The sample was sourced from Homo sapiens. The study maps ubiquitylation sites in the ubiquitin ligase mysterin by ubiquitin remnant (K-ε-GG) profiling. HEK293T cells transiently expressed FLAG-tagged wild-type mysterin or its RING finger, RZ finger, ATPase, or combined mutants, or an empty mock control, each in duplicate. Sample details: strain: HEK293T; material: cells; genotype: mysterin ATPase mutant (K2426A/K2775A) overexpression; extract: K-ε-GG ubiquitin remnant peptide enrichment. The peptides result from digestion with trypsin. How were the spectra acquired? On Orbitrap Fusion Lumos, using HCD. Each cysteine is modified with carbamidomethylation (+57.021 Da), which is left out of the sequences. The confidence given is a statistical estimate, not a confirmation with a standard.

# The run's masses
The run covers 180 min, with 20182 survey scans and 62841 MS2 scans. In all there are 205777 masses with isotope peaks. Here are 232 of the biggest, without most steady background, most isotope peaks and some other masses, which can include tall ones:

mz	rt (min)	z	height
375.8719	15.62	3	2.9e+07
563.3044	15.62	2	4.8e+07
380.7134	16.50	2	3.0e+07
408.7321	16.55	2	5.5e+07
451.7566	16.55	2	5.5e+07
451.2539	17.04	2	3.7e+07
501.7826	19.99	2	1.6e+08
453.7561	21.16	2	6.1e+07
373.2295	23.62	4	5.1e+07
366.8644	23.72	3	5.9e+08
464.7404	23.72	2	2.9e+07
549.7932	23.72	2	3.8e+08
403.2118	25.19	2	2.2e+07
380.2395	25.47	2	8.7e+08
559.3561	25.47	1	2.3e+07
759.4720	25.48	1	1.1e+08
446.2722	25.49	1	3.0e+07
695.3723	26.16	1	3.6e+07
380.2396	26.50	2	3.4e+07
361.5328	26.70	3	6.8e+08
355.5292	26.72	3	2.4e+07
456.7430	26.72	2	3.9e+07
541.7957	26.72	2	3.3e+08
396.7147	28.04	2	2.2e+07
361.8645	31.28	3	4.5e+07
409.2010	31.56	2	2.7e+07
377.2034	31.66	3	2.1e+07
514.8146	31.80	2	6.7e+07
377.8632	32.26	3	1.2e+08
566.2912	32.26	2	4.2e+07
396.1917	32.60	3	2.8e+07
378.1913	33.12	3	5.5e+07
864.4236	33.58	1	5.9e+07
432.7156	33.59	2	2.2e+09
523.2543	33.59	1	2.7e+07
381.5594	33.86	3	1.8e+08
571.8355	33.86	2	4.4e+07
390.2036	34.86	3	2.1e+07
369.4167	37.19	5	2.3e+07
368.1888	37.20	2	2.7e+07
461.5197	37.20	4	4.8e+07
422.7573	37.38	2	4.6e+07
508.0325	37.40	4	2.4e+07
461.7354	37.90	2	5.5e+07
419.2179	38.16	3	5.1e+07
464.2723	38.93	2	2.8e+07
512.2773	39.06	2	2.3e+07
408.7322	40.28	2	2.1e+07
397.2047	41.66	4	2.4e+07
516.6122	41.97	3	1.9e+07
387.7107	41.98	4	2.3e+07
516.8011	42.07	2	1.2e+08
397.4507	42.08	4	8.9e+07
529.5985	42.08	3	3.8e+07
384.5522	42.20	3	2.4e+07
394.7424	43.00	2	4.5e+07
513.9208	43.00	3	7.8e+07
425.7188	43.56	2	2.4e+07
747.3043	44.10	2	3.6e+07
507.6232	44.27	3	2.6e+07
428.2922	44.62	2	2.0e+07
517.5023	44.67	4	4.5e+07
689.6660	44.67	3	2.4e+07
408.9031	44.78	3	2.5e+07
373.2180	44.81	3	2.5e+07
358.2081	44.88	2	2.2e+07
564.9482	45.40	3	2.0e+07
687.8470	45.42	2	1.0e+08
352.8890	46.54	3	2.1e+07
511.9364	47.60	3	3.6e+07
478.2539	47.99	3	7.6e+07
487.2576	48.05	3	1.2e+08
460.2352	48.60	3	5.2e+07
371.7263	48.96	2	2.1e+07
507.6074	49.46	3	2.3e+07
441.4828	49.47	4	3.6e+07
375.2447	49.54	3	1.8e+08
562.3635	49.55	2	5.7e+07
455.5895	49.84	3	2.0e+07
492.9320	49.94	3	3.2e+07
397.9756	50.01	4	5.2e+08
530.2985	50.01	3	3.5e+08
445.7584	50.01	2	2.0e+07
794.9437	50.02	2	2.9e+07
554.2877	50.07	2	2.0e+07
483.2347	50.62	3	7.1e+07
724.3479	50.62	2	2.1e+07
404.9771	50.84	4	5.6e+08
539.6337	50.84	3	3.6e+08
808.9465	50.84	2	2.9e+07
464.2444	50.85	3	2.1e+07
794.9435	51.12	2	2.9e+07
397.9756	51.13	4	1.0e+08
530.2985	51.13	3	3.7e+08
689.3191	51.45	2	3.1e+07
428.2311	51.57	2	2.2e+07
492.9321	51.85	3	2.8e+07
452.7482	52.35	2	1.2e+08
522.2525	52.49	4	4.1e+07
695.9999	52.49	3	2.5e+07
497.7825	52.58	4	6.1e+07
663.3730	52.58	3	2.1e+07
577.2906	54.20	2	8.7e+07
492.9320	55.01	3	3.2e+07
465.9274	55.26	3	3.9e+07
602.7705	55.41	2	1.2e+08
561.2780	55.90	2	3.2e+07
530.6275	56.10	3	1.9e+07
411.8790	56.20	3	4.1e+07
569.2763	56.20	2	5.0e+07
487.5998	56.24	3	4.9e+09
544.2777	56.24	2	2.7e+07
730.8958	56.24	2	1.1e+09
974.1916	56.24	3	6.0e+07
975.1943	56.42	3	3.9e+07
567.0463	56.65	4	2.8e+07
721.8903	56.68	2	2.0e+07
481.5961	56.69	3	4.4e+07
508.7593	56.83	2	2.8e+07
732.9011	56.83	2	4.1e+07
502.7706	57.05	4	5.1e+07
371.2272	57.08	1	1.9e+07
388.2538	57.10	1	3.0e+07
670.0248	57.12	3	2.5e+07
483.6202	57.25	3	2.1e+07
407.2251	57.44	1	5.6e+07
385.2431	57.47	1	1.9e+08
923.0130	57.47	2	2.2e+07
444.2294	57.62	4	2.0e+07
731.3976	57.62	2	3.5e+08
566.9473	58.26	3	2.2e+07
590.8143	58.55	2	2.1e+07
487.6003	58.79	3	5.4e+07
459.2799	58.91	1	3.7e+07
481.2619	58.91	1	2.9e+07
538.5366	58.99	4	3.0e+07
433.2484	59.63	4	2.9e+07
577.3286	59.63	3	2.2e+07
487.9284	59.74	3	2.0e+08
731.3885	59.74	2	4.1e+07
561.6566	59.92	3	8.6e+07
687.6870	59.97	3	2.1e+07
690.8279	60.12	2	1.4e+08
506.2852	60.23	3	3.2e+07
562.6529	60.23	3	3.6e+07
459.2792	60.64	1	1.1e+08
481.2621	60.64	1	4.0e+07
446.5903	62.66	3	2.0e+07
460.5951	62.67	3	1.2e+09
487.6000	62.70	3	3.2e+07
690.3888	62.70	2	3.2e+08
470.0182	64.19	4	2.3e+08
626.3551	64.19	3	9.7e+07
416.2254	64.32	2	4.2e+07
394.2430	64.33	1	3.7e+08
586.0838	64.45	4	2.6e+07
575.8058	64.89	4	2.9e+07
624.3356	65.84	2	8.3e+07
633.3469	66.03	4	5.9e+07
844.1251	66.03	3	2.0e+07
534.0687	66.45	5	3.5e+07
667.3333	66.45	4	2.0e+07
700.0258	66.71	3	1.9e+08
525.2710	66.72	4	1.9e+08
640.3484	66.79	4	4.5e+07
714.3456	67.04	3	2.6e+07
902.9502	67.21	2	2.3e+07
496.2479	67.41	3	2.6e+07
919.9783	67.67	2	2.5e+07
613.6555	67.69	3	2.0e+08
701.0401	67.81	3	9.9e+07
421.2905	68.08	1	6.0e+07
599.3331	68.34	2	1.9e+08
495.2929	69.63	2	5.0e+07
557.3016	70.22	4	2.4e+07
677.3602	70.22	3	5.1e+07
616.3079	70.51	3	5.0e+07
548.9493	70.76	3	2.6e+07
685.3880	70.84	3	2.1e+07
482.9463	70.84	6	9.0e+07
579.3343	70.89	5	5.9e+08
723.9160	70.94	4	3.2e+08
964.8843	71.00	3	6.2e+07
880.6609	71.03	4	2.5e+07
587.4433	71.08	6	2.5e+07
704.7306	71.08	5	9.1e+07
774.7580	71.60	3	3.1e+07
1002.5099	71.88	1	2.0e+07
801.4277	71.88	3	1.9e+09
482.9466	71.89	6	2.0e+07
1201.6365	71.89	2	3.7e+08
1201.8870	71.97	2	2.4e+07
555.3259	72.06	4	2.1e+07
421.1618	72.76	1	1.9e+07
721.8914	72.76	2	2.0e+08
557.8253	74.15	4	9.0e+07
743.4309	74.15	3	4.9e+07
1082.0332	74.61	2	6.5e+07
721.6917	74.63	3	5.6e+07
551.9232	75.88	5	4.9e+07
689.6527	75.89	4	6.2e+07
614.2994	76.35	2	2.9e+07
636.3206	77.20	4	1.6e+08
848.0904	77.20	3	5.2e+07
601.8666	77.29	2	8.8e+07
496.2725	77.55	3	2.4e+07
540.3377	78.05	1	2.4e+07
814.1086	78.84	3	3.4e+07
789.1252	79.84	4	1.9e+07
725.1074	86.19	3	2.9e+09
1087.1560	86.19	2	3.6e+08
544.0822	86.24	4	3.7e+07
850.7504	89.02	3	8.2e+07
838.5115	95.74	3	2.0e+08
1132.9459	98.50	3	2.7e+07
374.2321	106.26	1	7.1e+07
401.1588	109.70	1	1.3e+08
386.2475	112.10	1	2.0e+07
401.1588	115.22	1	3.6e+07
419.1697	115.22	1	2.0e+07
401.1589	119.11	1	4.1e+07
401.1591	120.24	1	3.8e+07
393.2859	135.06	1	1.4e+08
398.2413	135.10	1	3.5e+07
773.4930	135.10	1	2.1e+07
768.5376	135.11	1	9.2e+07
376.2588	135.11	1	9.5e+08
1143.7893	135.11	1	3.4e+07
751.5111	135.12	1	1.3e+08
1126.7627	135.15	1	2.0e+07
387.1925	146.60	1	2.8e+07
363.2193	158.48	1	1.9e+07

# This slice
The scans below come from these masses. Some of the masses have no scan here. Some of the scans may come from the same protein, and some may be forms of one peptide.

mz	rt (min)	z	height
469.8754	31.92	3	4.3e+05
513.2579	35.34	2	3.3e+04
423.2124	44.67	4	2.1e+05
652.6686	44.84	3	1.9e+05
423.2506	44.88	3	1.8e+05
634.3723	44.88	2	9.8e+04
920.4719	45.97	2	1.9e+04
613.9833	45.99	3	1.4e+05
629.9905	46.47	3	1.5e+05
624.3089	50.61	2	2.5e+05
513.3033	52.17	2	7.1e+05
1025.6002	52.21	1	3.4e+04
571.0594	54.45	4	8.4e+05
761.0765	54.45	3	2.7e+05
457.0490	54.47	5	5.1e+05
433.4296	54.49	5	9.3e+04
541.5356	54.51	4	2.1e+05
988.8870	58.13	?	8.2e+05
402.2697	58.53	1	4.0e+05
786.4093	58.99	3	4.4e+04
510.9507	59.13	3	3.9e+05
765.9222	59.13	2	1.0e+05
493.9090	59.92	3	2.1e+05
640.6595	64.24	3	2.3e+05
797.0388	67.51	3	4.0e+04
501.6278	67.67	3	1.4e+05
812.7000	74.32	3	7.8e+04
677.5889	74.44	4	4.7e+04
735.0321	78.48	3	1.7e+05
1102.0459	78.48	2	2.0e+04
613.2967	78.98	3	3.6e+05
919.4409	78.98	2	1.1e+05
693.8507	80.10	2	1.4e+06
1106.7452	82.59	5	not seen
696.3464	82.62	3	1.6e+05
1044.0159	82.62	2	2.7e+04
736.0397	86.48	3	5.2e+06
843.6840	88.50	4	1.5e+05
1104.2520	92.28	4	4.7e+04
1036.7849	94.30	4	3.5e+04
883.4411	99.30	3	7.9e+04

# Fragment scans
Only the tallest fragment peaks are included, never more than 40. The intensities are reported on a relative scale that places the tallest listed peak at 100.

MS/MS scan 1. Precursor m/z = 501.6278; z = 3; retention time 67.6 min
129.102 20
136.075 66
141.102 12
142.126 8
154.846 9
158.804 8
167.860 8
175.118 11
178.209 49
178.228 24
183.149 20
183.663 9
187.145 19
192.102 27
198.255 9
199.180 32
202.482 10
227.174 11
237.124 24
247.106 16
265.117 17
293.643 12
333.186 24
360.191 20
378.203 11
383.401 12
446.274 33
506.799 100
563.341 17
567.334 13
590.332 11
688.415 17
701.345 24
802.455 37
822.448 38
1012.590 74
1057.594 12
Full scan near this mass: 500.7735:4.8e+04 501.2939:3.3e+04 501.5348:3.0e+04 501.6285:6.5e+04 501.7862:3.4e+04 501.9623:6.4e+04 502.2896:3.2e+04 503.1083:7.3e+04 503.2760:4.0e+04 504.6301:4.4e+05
Marked peaks: y1 175.118 | y3 333.186 | y4 446.274 | y5 688.415 | y6 802.455 | y8 1012.590 | y8++ 506.799 | y9++ 563.341 | b2 265.117 | b3 378.203 | b8 1057.594 | b2-H2O 247.106 | b3-H2O 360.191 | a2 237.124 | internal II-CO 199.180 | internal II 227.174 | immonium Y 136.075
Best candidate: YTIIPLNK(gg)ISAR (99%)
Protein: Structural maintenance of chromosomes protein 2 (SMC2, O95347)

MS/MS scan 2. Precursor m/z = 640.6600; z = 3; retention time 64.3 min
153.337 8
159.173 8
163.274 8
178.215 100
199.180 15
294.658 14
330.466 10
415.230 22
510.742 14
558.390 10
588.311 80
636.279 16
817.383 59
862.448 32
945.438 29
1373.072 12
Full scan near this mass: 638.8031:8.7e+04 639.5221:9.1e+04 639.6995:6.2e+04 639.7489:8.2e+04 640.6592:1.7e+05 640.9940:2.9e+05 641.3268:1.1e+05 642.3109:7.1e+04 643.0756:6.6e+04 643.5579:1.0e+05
Marked peaks: y6 588.311 | y6++ 294.658 | y9 817.383 | y10 945.438 | b6 862.448 | a2 199.180 | internal K(gg)DFM 636.279
Best candidate: IIK(gg)DFMIQGGDPTGTGR (90%)
Protein: Peptidyl-prolyl cis-trans isomerase-like 1 (PPIL1, Q9Y3C6)

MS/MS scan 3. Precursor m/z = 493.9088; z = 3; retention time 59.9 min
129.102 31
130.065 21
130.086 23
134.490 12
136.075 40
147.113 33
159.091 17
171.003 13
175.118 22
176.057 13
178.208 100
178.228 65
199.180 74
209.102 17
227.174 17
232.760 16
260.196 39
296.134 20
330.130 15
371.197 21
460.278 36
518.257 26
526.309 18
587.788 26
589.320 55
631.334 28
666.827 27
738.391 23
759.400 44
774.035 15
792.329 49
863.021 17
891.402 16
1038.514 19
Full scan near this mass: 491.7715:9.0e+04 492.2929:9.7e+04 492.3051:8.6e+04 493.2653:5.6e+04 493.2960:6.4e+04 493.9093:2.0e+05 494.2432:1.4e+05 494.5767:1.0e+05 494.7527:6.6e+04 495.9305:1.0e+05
Marked peaks: y1 147.113 | y2 260.196 | y4 460.278 | y5 589.320 | y10++ 587.788 | y12++ 666.827 | b7 792.329 | b8 891.402 | y1-H2O 129.102 | y1-NH3 130.086 | internal SAH 296.134 | internal EAE 330.130 | immonium Y 136.075
Best candidate: FSAHYDAVEAELK (99%)
Protein: Protein FAM50A (FAM50A, Q14320) (or a close relative)

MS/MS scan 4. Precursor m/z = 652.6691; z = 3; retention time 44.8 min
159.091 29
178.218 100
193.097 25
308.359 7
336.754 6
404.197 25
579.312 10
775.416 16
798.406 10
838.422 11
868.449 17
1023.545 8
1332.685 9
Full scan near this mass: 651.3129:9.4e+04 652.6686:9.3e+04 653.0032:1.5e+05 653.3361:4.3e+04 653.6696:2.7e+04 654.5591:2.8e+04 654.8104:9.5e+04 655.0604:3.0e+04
Marked peaks: y3 404.197 | y7 838.422 | y9 1023.545 | y13++ 775.416 | y14++ 868.449 | a2 193.097 | immonium W 159.091
Best candidate: GYWGNK(gg)IGKPHTVPCK (80%); alternatively GYWGNKIGK(gg)PHTVPCK (10%)
Protein: Small ribosomal subunit protein uS5 (RPS2, P15880)

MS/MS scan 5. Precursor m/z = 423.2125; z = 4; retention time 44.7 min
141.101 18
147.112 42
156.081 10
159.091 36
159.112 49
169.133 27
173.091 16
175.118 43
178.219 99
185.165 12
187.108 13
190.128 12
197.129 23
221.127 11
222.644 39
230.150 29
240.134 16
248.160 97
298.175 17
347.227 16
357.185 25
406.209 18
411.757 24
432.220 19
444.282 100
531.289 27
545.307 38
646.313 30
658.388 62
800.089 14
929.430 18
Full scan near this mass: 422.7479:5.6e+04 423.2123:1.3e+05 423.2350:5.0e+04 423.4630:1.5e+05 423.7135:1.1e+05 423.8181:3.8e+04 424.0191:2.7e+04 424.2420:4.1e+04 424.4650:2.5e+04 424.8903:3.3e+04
Marked peaks: y1 147.112 | y2 248.160 | y3 347.227 | y4 444.282 | y4++ 222.644 | b3 357.185 | b8 929.430 | y2-H2O 230.150 | internal PV-CO 169.133 | internal PV 197.129 | internal PVT 298.175 | immonium W 159.091
Best candidate: GGK(gg)AEDKEWMPVTK (60%); alternatively GGKAEDK(gg)EWMPVTK (25%)
Protein: Small ribosomal subunit protein uS5 (RPS2, P15880)

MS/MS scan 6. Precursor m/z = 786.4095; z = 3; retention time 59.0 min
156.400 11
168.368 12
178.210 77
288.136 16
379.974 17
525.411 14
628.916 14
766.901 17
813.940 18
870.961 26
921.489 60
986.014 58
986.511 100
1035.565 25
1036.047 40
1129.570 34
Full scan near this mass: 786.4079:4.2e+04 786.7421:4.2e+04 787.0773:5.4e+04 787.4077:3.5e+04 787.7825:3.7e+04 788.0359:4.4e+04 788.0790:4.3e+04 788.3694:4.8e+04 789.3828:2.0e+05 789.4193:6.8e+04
Marked peaks: y13++ 813.940 | y14++ 870.961 | y15++ 921.489 | y16++ 986.014 | y19++ 1129.570 | b3 288.136 | y16++ isotope 986.511
Best candidate: VGMVETNSQDRPVDDVK(gg)IIK (60%); alternatively VGMVETNSQDRPVDDVKIIK(gg) (30%)
Protein: Peptidyl-prolyl cis-trans isomerase-like 1 (PPIL1, Q9Y3C6)

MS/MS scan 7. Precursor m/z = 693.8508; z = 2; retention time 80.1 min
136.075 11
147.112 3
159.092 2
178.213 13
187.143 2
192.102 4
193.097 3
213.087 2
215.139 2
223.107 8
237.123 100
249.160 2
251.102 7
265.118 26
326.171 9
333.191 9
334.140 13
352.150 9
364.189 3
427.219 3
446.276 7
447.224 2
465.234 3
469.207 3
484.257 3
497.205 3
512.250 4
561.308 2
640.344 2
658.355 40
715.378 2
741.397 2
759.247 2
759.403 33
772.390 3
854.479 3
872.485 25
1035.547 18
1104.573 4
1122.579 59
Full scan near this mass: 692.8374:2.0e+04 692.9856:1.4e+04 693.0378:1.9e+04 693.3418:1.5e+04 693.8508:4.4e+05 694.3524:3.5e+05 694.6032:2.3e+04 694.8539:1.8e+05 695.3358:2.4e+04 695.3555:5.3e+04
Marked peaks: y1 147.112 | y2 333.191 | y3 446.276 | y4 561.308 | y5 658.355 | y6 759.403 | y7 872.485 | y8 1035.547 | y9 1122.579 | b2 265.118 | b3 352.150 | y5-H2O 640.344 | y6-H2O 741.397 | y7-H2O 854.479 | y9-H2O 1104.573 | b3-H2O 334.140 | b4-H2O 497.205 | a2 237.123 | internal LT-CO 187.143 | internal PD 213.087 | internal LT 215.139 | internal YS-CO 223.107 | internal YS 251.102 | internal PDL 326.171 | internal SYL 364.189 | internal LTPD 427.219 | internal SYLT 465.234 | internal PDLW 512.250 | immonium Y 136.075 | immonium W 159.092
Best candidate: TYSYLTPDLWK (99%)
Protein: Small ribosomal subunit protein uS5 (RPS2, P15880)

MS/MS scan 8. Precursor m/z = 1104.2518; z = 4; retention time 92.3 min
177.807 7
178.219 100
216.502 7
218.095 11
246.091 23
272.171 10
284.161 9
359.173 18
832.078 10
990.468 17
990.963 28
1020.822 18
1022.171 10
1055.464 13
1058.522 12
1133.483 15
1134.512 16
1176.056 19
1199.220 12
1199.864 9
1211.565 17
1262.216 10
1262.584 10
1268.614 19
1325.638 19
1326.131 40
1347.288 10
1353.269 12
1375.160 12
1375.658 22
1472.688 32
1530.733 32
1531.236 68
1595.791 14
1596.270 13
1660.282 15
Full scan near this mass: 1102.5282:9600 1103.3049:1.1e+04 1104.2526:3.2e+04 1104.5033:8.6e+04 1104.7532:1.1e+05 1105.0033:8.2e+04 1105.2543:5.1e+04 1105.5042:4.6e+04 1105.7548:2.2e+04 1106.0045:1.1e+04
Marked peaks: y2 272.171 | y11 1375.658 | y12 1472.688 | y16++ 990.468 | y18++ 1176.056 | y19++ 1211.565 | y21++ 1325.638 | y22++ 1375.160 | y25++ 1530.733 | y25+++ 1020.822 | b2 246.091 | b3 359.173 | a2 218.095 | y16++ isotope 990.963 | y21++ isotope 1326.131 | y25++ isotope 1531.236
Best candidate: NMIENSMFEEEPDVVDLAK(gg)EPCLHPLEPDEVEYEPR (90%)
Protein: Leucyl-cystinyl aminopeptidase (LNPEP, Q9UIQ6)

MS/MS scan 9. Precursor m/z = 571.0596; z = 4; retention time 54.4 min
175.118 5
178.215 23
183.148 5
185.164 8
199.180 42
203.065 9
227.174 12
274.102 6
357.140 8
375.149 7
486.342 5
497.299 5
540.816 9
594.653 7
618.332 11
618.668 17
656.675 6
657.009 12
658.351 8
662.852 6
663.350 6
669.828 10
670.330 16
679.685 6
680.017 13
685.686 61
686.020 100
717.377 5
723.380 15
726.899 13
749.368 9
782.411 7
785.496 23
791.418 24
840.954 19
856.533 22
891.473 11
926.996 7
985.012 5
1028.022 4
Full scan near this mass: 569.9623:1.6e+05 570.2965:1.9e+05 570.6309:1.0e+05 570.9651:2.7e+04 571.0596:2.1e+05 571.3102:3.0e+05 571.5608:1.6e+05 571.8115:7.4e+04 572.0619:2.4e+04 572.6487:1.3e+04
Marked peaks: y1 175.118 | y4 486.342 | y6 785.496 | y7 856.533 | y8++ 497.299 | y9++ 540.816 | y11++ 662.852 | y12++ 726.899 | y13++ 791.418 | y14++ 840.954 | y15++ 891.473 | y15+++ 594.653 | y16++ 926.996 | y16+++ 618.332 | y17+++ 656.675 | y18++ 1028.022 | y18+++ 685.686 | y19+++ 723.380 | b2 227.174 | y13-H2O++ 782.411 | a2 199.180 | internal SD 203.065 | internal SDA 274.102 | internal SDAT 375.149 | y16+++ isotope 618.668 | y17+++ isotope 657.009 | y11++ isotope 663.350 | y18+++ isotope 686.020
Best candidate: LLSDATVEKDESHAGK(gg)VVLR (99%)
Protein: Protein FAM50A (FAM50A, Q14320)

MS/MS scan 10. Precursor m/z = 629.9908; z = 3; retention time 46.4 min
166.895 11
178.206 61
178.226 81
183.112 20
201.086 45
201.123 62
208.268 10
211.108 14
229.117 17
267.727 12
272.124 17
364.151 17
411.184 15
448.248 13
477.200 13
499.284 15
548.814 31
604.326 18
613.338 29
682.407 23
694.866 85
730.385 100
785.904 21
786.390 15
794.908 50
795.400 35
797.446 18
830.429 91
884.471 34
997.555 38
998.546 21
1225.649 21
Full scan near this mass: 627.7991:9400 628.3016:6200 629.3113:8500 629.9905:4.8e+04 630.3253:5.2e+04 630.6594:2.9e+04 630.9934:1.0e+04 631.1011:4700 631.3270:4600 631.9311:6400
Marked peaks: y4 682.407 | y5 797.446 | y6 884.471 | y7 997.555 | y7++ 499.284 | y8++ 548.814 | y9 1225.649 | y9++ 613.338 | y10++ 694.866 | y11++ 730.385 | y12++ 794.908 | y13++ 830.429 | b2 229.117 | y9-H2O++ 604.326 | y12-H2O++ 785.904 | y12-NH3++ 786.390 | b2-H2O 211.108 | b4-H2O 411.184 | a2 201.123 | internal AE 201.086 | internal AEA 272.124 | internal EAY 364.151
Best candidate: EVAEAYEVLSDKHK(gg)R (50%); alternatively EVAEAYEVLSDK(gg)HKR (45%)
Protein: DnaJ homolog subfamily B member 2 (DNAJB2, P25686)

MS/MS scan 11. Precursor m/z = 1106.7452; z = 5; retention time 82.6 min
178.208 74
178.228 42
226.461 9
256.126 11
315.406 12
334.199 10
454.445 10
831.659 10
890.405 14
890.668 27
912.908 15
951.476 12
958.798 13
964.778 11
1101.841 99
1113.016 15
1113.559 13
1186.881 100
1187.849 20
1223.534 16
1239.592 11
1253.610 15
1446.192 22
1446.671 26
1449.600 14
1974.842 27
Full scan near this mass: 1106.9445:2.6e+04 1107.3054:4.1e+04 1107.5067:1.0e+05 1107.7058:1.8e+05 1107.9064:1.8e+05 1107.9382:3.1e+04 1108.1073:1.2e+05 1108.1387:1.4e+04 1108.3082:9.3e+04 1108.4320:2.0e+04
Marked peaks: no assignments
Best candidate: no peptide assigned

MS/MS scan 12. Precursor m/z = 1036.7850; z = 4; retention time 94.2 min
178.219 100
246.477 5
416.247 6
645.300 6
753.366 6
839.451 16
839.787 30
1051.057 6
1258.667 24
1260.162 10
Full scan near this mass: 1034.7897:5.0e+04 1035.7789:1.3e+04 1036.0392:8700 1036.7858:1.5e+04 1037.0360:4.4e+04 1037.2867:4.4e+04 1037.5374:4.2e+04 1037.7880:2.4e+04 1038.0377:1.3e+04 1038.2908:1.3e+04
Marked peaks: y4 416.247 | y14++ 839.451 | y22++ 1258.667
Best candidate: AFGPSETNESPAVVLEPPVVSMEVSEPHILETLK(gg)PATK (55%)
Protein: Protein SON (SON, P18583), if the peptide is right

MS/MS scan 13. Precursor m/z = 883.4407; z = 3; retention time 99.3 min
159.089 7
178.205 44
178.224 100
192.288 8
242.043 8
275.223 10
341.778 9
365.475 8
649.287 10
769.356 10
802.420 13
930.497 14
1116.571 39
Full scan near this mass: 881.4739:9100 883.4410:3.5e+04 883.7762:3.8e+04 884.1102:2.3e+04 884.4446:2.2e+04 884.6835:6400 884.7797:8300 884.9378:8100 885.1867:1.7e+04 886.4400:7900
Marked peaks: y7 802.420 | y8 930.497 | y9 1116.571 | immonium W 159.089
Best candidate: DTYLQQK(gg)WQQVWQEINVEAK (60%)
Protein: Katanin p60 ATPase-containing subunit A1 (KATNA1, O75449), if the peptide is right

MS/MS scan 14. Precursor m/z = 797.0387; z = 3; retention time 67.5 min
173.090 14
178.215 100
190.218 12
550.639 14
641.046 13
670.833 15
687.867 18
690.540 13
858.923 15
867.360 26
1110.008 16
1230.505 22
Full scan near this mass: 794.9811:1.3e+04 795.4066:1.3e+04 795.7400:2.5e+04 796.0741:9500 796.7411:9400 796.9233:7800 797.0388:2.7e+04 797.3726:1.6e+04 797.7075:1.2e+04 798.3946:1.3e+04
Marked peaks: y7 867.360 | y10 1230.505 | b2 173.090
Best candidate: TASTEADKK(gg)LSEFDVEMSMR (30%); alternatively TASTEADK(gg)KLSEFDVEMSMR (30%)
Protein: Thimet oligopeptidase (THOP1, P52888), if the peptide is right

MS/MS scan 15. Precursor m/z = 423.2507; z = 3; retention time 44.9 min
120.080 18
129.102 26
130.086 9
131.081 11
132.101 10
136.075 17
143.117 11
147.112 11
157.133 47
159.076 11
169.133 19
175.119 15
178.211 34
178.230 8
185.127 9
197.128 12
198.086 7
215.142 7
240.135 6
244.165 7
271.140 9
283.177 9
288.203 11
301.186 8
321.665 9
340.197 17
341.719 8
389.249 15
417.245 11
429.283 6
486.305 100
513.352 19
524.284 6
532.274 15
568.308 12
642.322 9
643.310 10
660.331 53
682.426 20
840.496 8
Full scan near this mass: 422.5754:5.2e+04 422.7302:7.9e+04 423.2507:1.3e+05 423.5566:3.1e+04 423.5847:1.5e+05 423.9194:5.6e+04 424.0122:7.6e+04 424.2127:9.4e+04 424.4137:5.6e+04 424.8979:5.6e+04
Marked peaks: y1 147.112 | y2 389.249 | y3 486.305 | y5 682.426 | y5++ 341.719 | y7 840.496 | b2 159.076 | y1-H2O 129.102 | y1-NH3 130.086 | b3-H2O 198.086 | b7-H2O 568.308 | a2 131.081 | precursor-H2O+++ 417.245
Best candidate: GTGIVSAPVPK(gg)K (99%)
Protein: Small ribosomal subunit protein uS5 (RPS2, P15880)

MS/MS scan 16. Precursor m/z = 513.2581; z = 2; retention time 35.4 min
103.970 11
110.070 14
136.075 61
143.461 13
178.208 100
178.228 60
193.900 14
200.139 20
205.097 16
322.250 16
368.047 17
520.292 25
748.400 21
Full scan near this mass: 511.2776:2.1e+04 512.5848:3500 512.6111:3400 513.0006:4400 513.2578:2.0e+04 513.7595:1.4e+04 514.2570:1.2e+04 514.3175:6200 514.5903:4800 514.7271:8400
Marked peaks: y3 520.292 | y5 748.400 | immonium Y 136.075
Best candidate: YNDLMK(gg)K (70%); alternatively YNDLMKK(gg) (15%)
Protein: Structural maintenance of chromosomes protein 2 (SMC2, O95347)

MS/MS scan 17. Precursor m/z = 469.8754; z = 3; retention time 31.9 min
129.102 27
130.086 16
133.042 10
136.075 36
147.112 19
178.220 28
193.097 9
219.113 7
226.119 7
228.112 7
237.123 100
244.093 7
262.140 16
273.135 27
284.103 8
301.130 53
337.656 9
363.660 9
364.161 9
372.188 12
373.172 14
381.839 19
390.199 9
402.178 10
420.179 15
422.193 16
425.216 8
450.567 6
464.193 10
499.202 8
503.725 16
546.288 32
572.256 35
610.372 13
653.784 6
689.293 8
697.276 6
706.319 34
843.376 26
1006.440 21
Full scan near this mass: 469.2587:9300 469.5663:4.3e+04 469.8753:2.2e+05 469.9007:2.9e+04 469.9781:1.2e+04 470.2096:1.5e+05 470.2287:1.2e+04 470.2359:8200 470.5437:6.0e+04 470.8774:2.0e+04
Marked peaks: y1 147.112 | y2 262.140 | y3 390.199 | y5 546.288 | y6 706.319 | y7 843.376 | y7++ 422.193 | y8 1006.440 | y8++ 503.725 | y9++ 572.256 | y9+++ 381.839 | y10++ 653.784 | b3 402.178 | y1-H2O 129.102 | y1-NH3 130.086 | y3-H2O 372.188 | y3-NH3 373.172 | y6-NH3 689.293 | a2 237.123 | internal QD 244.093 | internal YH-CO 273.135 | internal YH 301.130 | internal YHY 464.193 | immonium C(cam) 133.042 | immonium Y 136.075
Best candidate: TYHYHCGVQDK (99%)
Protein: PHD finger protein 6 (PHF6, Q8IWS0)

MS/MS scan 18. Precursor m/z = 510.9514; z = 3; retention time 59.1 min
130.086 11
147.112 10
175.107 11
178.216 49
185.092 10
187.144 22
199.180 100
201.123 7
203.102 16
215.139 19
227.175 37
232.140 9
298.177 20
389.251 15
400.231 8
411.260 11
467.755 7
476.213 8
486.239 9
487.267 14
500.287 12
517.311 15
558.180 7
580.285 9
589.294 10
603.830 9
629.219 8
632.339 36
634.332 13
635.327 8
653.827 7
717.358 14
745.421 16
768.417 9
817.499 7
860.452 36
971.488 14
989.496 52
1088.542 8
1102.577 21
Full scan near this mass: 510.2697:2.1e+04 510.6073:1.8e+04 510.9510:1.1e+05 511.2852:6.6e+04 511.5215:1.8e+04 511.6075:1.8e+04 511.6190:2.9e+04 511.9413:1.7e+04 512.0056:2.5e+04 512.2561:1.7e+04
Marked peaks: y1 147.112 | y2 389.251 | y3 517.311 | y4 632.339 | y5 745.421 | y6 860.452 | y7 989.496 | y8 1102.577 | b2 227.175 | y1-NH3 130.086 | y3-NH3 500.287 | y7-H2O 971.488 | y7-H2O++ 486.239 | b4-H2O 411.260 | b7-H2O 768.417 | a2 199.180 | internal TT-CO 175.107 | internal TT-H2O 185.092 | internal LT-CO 187.144 | internal TT 203.102 | internal LT 215.139
Best candidate: ILTTIEDLDQK(gg)K (99%)
Protein: Structural maintenance of chromosomes protein 2 (SMC2, O95347)

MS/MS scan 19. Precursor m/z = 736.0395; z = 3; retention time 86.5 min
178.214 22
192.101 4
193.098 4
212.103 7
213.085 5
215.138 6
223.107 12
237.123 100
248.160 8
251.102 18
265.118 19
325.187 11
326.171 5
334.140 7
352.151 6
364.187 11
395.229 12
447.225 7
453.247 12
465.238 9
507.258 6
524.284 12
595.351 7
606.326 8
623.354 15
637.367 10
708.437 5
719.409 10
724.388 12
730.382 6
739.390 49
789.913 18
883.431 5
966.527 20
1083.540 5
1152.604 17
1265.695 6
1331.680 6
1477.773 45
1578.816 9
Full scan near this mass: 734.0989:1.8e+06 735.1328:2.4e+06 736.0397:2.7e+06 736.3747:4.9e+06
Relative to scan 7, the neutral mass is about 819.41 Da heavier. The peaks in common include scan 7's b2 and b3. Shifted by that mass: scan 7's y1 to 966.527 (y7 here), y2 to 1152.604 (y8 here), y3 to 1265.695 (y9 here), y5 to 1477.773 (y11 here), y6 to 1578.816 (y12 here).
Marked peaks: y2 248.160 | y3 395.229 | y5 595.351 | y6 724.388 | y7 966.527 | y8 1152.604 | y9 1265.695 | y11 1477.773 | y11++ 739.390 | y12 1578.816 | y12++ 789.913 | b2 265.118 | b3 352.151 | y11-H2O++ 730.382 | b3-H2O 334.140 | a2 237.123 | internal PD 213.085 | internal LT 215.138 | internal YS-CO 223.107 | internal YS 251.102 | internal PDL 326.171 | internal SYL 364.187 | internal SYLT 465.238 | internal PDLWK(gg)E 883.431
Best candidate: TYSYLTPDLWK(gg)ETVFTK (95%)
Protein: Small ribosomal subunit protein uS5 (RPS2, P15880)

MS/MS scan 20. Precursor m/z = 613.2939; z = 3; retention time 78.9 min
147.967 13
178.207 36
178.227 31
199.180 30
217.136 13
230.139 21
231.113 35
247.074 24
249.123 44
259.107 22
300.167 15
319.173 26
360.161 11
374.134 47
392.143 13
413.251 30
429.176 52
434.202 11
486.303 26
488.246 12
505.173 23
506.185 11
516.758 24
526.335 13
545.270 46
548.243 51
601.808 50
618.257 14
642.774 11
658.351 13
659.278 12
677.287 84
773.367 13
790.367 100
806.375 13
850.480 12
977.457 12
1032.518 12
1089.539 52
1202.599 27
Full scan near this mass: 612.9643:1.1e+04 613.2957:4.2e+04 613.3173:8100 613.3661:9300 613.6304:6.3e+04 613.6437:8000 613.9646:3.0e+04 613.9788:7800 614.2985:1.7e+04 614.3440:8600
Marked peaks: y3 319.173 | y4 434.202 | y5 548.243 | y6 677.287 | y7 790.367 | y8 1032.518 | y8++ 516.758 | y9 1089.539 | y9++ 545.270 | y10 1202.599 | y10++ 601.808 | y11++ 658.351 | b3 392.143 | b7 806.375 | y6-H2O 659.278 | b2-H2O 259.107 | b3-H2O 374.134 | b4-H2O 505.173 | b5-H2O 618.257 | a2 249.123 | internal DM 247.074 | internal GK(gg) 300.167 | internal DMI 360.161 | internal LGK(gg) 413.251 | internal ILGK(gg) 526.335
Best candidate: EFDMILGK(gg)LENDGSR (99%)
Protein: Nuclear pore complex protein Nup93 (NUP93, Q8N1F7)

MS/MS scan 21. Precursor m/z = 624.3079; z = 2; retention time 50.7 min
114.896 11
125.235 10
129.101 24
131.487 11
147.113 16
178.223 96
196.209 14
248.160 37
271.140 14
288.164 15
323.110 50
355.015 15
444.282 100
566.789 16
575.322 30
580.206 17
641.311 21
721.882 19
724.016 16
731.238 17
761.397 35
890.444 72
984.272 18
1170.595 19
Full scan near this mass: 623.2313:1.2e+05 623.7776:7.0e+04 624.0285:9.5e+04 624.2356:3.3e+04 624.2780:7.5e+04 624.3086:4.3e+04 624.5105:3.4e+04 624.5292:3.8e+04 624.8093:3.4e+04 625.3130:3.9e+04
Marked peaks: y1 147.113 | y2 248.160 | y4 444.282 | y5 575.322 | y5++ 288.164 | y6 761.397 | y7 890.444 | y8++ 566.789 | y1-H2O 129.101
Best candidate: DK(gg)EWMPVTK (99%)
Protein: Small ribosomal subunit protein uS5 (RPS2, P15880)

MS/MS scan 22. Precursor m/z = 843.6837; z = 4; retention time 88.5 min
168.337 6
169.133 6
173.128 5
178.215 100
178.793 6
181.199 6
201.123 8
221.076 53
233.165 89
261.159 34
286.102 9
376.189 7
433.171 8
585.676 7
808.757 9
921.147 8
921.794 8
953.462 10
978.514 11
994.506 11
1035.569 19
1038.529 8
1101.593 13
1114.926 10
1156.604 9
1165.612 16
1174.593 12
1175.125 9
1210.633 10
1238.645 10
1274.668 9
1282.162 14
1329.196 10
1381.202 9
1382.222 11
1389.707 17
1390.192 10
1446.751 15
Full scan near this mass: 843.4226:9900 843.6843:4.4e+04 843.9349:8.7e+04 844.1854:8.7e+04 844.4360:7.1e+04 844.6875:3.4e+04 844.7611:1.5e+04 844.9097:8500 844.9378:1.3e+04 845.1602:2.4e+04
Marked peaks: y2 221.076 | y20++ 1210.633 | b2 261.159 | b3 376.189 | y16-H2O++ 953.462 | a2 233.165
Best candidate: FIDTSQFILNRLEQTQK(gg)SKPVFSESLSD (35%); alternatively FIDTSQFILNRLEQTQKSK(gg)PVFSESLSD (25%)
Protein: Mitochondrial import inner membrane translocase subunit Tim8 A (TIMM8A, O60220), if the peptide is right

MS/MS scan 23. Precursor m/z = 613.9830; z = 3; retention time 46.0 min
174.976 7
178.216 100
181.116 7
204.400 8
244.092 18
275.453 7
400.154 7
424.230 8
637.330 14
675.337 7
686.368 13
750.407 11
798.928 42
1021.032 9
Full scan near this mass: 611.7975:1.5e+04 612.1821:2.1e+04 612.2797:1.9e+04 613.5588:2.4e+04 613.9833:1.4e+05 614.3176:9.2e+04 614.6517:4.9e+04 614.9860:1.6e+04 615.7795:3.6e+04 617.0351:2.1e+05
Marked peaks: y5 637.330 | y6 750.407 | y10++ 686.368 | y12++ 798.928 | b2 244.092
Best candidate: DQPQHLEK(gg)IAYQQK (90%)
Protein: Pleckstrin homology domain-containing family A member 7 (PLEKHA7, Q6IQ23)

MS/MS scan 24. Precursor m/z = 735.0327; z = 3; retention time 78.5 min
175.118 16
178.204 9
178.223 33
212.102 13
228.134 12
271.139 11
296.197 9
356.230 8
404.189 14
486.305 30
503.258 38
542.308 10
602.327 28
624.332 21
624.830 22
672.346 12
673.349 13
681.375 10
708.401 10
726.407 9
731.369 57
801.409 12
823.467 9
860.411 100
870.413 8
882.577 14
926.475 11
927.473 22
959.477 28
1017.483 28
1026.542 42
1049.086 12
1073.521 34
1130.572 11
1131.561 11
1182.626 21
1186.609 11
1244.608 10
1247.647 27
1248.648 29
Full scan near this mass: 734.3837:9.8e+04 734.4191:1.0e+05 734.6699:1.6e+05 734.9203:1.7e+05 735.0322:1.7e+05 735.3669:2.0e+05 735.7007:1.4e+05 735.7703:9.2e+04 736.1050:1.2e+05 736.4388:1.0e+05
Marked peaks: y1 175.118 | y3 404.189 | y4 503.258 | y5 602.327 | y6 731.369 | y7 860.411 | y8 959.477 | y9 1073.521 | y10 1186.609 | b2 356.230 | b3 542.308 | b4 673.349 | b5 801.409 | b7 1017.483 | b8 1130.572 | b9 1244.608 | b10++ 672.346 | internal LN 228.134
Best candidate: LK(gg)WMQSELNVEEVVNDR (99%)
Protein: Protein MIX23 (MIX23, Q4VC31)

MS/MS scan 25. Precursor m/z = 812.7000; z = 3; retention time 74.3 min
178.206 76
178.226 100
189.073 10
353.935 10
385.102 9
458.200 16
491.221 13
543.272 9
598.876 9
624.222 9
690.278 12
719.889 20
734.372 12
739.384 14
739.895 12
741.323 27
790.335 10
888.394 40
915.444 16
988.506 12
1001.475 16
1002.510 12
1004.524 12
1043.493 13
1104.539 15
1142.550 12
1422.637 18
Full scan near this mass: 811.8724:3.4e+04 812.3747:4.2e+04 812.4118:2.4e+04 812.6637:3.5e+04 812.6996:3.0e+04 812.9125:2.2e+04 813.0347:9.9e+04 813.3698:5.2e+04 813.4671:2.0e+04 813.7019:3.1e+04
Marked peaks: y4 491.221 | y6 741.323 | y7 888.394 | y8 1001.475 | y11 1422.637 | b5 690.278 | b7++ 458.200
Best candidate: M(ox)QK(gg)GDPQVYEELFSYSCPK (90%)
Protein: Eukaryotic translation initiation factor 3 subunit L (EIF3L, Q9Y262)

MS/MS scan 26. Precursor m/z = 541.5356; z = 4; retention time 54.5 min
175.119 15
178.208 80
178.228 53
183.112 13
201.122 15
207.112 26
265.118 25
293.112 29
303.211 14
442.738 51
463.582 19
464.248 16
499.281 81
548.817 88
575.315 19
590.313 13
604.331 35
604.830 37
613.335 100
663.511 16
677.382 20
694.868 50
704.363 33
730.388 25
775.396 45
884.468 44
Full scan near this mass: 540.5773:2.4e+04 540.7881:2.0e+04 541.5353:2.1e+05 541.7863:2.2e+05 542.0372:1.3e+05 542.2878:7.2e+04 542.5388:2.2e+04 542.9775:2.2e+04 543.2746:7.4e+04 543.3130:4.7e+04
Marked peaks: y1 175.119 | y2 303.211 | y6 884.468 | y6++ 442.738 | y7++ 499.281 | y8++ 548.817 | y9++ 613.335 | y10++ 694.868 | y10+++ 463.582 | y11++ 730.388 | b5 575.315 | b6 704.363 | b7 775.396 | y9-H2O++ 604.331 | y9-NH3++ 604.830 | internal LS-H2O 183.112 | internal LS 201.122 | internal YE-CO 265.118 | internal YE 293.112
Best candidate: FKEVAEAYEVLSDK(gg)HKR (90%); alternatively FKEVAEAYEVLSDKHK(gg)R (10%)
Protein: DnaJ homolog subfamily B member 2 (DNAJB2, P25686)

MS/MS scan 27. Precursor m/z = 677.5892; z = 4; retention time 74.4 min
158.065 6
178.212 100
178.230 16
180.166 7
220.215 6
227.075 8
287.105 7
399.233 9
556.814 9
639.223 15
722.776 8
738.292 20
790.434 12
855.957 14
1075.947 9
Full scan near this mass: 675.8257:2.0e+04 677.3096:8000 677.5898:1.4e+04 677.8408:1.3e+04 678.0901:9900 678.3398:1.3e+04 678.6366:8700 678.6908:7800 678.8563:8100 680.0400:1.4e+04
Marked peaks: y5 639.223 | y6 738.292 | b3 399.233
Best candidate: ERIPGK(gg)GVFINTGPEFLVGCDCK (60%)
Protein: Histone-lysine N-methyltransferase SETDB1 (SETDB1, Q15047), if the peptide is right

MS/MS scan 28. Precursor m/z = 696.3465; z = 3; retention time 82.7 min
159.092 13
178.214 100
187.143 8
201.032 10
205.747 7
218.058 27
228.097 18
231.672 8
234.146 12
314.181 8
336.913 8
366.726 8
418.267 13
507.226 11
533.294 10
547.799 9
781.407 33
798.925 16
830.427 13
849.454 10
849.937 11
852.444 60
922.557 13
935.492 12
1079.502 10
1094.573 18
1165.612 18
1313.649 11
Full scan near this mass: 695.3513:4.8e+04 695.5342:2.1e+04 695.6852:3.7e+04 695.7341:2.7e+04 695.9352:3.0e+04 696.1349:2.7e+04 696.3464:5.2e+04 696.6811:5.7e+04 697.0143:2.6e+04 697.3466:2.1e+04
Marked peaks: y2 234.146 | y4 418.267 | y5 533.294 | y7 781.407 | y8 852.444 | y9 1094.573 | y9++ 547.799 | y10 1165.612 | y14++ 798.925 | y15++ 849.454 | y17++ 935.492 | b2 218.058 | internal AK(gg) 314.181
Best candidate: GCTATLGNFAK(gg)ATFDAISK (99%)
Protein: Small ribosomal subunit protein uS5 (RPS2, P15880)

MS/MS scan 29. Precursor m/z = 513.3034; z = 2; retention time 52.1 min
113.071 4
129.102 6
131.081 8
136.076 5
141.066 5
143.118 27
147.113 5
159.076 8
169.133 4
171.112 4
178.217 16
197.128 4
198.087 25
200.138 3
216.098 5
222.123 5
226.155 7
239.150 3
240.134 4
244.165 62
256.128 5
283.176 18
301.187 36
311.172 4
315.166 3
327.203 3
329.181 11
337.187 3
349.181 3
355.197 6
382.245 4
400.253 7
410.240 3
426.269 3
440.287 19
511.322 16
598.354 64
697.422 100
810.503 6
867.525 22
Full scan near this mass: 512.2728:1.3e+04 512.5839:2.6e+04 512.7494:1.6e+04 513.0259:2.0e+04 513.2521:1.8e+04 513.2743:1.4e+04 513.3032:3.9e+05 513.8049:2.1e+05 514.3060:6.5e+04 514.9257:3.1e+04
Relative to scan 15, the neutral mass is about 242.14 Da lighter. Shared peaks include that scan's b2 and y1. Shifted by that mass: scan 15's y3 to 244.165 (y2 here), y5 to 440.287 (y4 here), y7 to 598.354 (y6 here).
Marked peaks: y1 147.113 | y2 244.165 | y4 440.287 | y5 511.322 | y6 598.354 | y7 697.422 | y8 810.503 | y9 867.525 | b2 159.076 | b3 216.098 | b4 329.181 | y1-H2O 129.102 | y2-H2O 226.155 | b2-H2O 141.066 | b3-H2O 198.087 | b4-H2O 311.172 | b5-H2O 410.240 | a2 131.081 | a4 301.187 | internal GI-CO 143.118 | internal PV-CO 169.133 | internal GI 171.112 | internal PV 197.128 | internal SAP 256.128 | internal VSAP 355.197
Best candidate: GTGIVSAPVPK (99%)
Protein: Small ribosomal subunit protein uS5 (RPS2, P15880)

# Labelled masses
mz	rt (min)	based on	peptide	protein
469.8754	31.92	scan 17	TYHYHCGVQDK	PHF6
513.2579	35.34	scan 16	YNDLMK(gg)K (site uncertain)	SMC2
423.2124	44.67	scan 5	GGK(gg)AEDKEWMPVTK (site uncertain)	RPS2
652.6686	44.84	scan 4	GYWGNK(gg)IGKPHTVPCK (site uncertain)	RPS2
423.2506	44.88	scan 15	GTGIVSAPVPK(gg)K	RPS2
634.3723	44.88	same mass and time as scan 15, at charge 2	GTGIVSAPVPK(gg)K	RPS2
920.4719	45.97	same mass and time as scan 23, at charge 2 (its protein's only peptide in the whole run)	DQPQHLEK(gg)IAYQQK	PLEKHA7 (rests on one peptide)
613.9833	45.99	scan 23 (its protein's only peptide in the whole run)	DQPQHLEK(gg)IAYQQK	PLEKHA7 (rests on one peptide)
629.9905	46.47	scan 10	EVAEAYEVLSDKHK(gg)R (site uncertain)	DNAJB2
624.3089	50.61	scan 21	DK(gg)EWMPVTK	RPS2
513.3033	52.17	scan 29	GTGIVSAPVPK	RPS2
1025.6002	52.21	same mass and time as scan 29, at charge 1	GTGIVSAPVPK	RPS2
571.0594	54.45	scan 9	LLSDATVEKDESHAGK(gg)VVLR	FAM50A
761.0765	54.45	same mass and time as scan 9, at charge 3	LLSDATVEKDESHAGK(gg)VVLR	FAM50A
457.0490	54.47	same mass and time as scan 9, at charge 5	LLSDATVEKDESHAGK(gg)VVLR	FAM50A
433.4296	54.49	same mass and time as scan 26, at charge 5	FKEVAEAYEVLSDK(gg)HKR (site uncertain)	DNAJB2
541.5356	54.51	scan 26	FKEVAEAYEVLSDK(gg)HKR (site uncertain)	DNAJB2
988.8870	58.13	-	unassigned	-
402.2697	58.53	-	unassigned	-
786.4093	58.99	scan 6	VGMVETNSQDRPVDDVK(gg)IIK (site uncertain)	PPIL1
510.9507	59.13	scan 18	ILTTIEDLDQK(gg)K	SMC2
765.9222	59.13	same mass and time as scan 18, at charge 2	ILTTIEDLDQK(gg)K	SMC2
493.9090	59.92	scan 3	FSAHYDAVEAELK	FAM50A (or a close relative)
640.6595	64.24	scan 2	IIK(gg)DFMIQGGDPTGTGR	PPIL1
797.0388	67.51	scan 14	TASTEADKK(gg)LSEFDVEMSMR (only a guess)	THOP1, if the peptide is right
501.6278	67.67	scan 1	YTIIPLNK(gg)ISAR	SMC2
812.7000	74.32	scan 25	M(ox)QK(gg)GDPQVYEELFSYSCPK	EIF3L
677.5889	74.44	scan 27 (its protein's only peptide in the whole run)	ERIPGK(gg)GVFINTGPEFLVGCDCK (uncertain)	SETDB1, if the peptide is right (rests on one peptide)
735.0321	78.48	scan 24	LK(gg)WMQSELNVEEVVNDR	MIX23
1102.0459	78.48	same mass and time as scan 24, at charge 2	LK(gg)WMQSELNVEEVVNDR	MIX23
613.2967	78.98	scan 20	EFDMILGK(gg)LENDGSR	NUP93
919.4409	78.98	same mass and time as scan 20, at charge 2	EFDMILGK(gg)LENDGSR	NUP93
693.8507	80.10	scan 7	TYSYLTPDLWK	RPS2
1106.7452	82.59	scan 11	unassigned	-
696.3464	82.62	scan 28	GCTATLGNFAK(gg)ATFDAISK	RPS2
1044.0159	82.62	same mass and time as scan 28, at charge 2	GCTATLGNFAK(gg)ATFDAISK	RPS2
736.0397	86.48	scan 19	TYSYLTPDLWK(gg)ETVFTK	RPS2
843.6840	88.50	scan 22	FIDTSQFILNRLEQTQK(gg)SKPVFSESLSD (only a guess)	TIMM8A, if the peptide is right
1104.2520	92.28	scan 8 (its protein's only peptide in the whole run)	NMIENSMFEEEPDVVDLAK(gg)EPCLHPLEPDEVEYEPR	LNPEP (rests on one peptide)
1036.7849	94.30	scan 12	AFGPSETNESPAVVLEPPVVSMEVSEPHILETLK(gg)PATK (uncertain)	SON, if the peptide is right
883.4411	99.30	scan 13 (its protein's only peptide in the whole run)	DTYLQQK(gg)WQQVWQEINVEAK (uncertain)	KATNA1, if the peptide is right (rests on one peptide)

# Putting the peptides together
- Scans 1, 16 and 18: 3 peptides of Structural maintenance of chromosomes protein 2 (SMC2, O95347). These scans cover residues 573-584, 998-1004 and 1015-1026 of its 1197 residues.
- Scans 2 and 6: 2 peptides of Peptidyl-prolyl cis-trans isomerase-like 1 (PPIL1, Q9Y3C6). These scans cover residues 56-72 and 142-161 of its 166 residues.
- Scans 3 and 9: 2 peptides of Protein FAM50A (FAM50A, Q14320). These scans cover residues 49-61 and 290-309 of its 339 residues. 1 of the peptides could also come from a close relative.
- Scans 4, 5, 7, 15, 19, 21, 28 and 29: 8 peptides of Small ribosomal subunit protein uS5 (RPS2, P15880). These scans cover residues 52-65, 168-183, 201-212 and 228-263 of its 293 residues.
- Scans 10 and 26: 2 peptides of DnaJ homolog subfamily B member 2 (DNAJB2, P25686). These scans cover residues 46-62 of its 324 residues.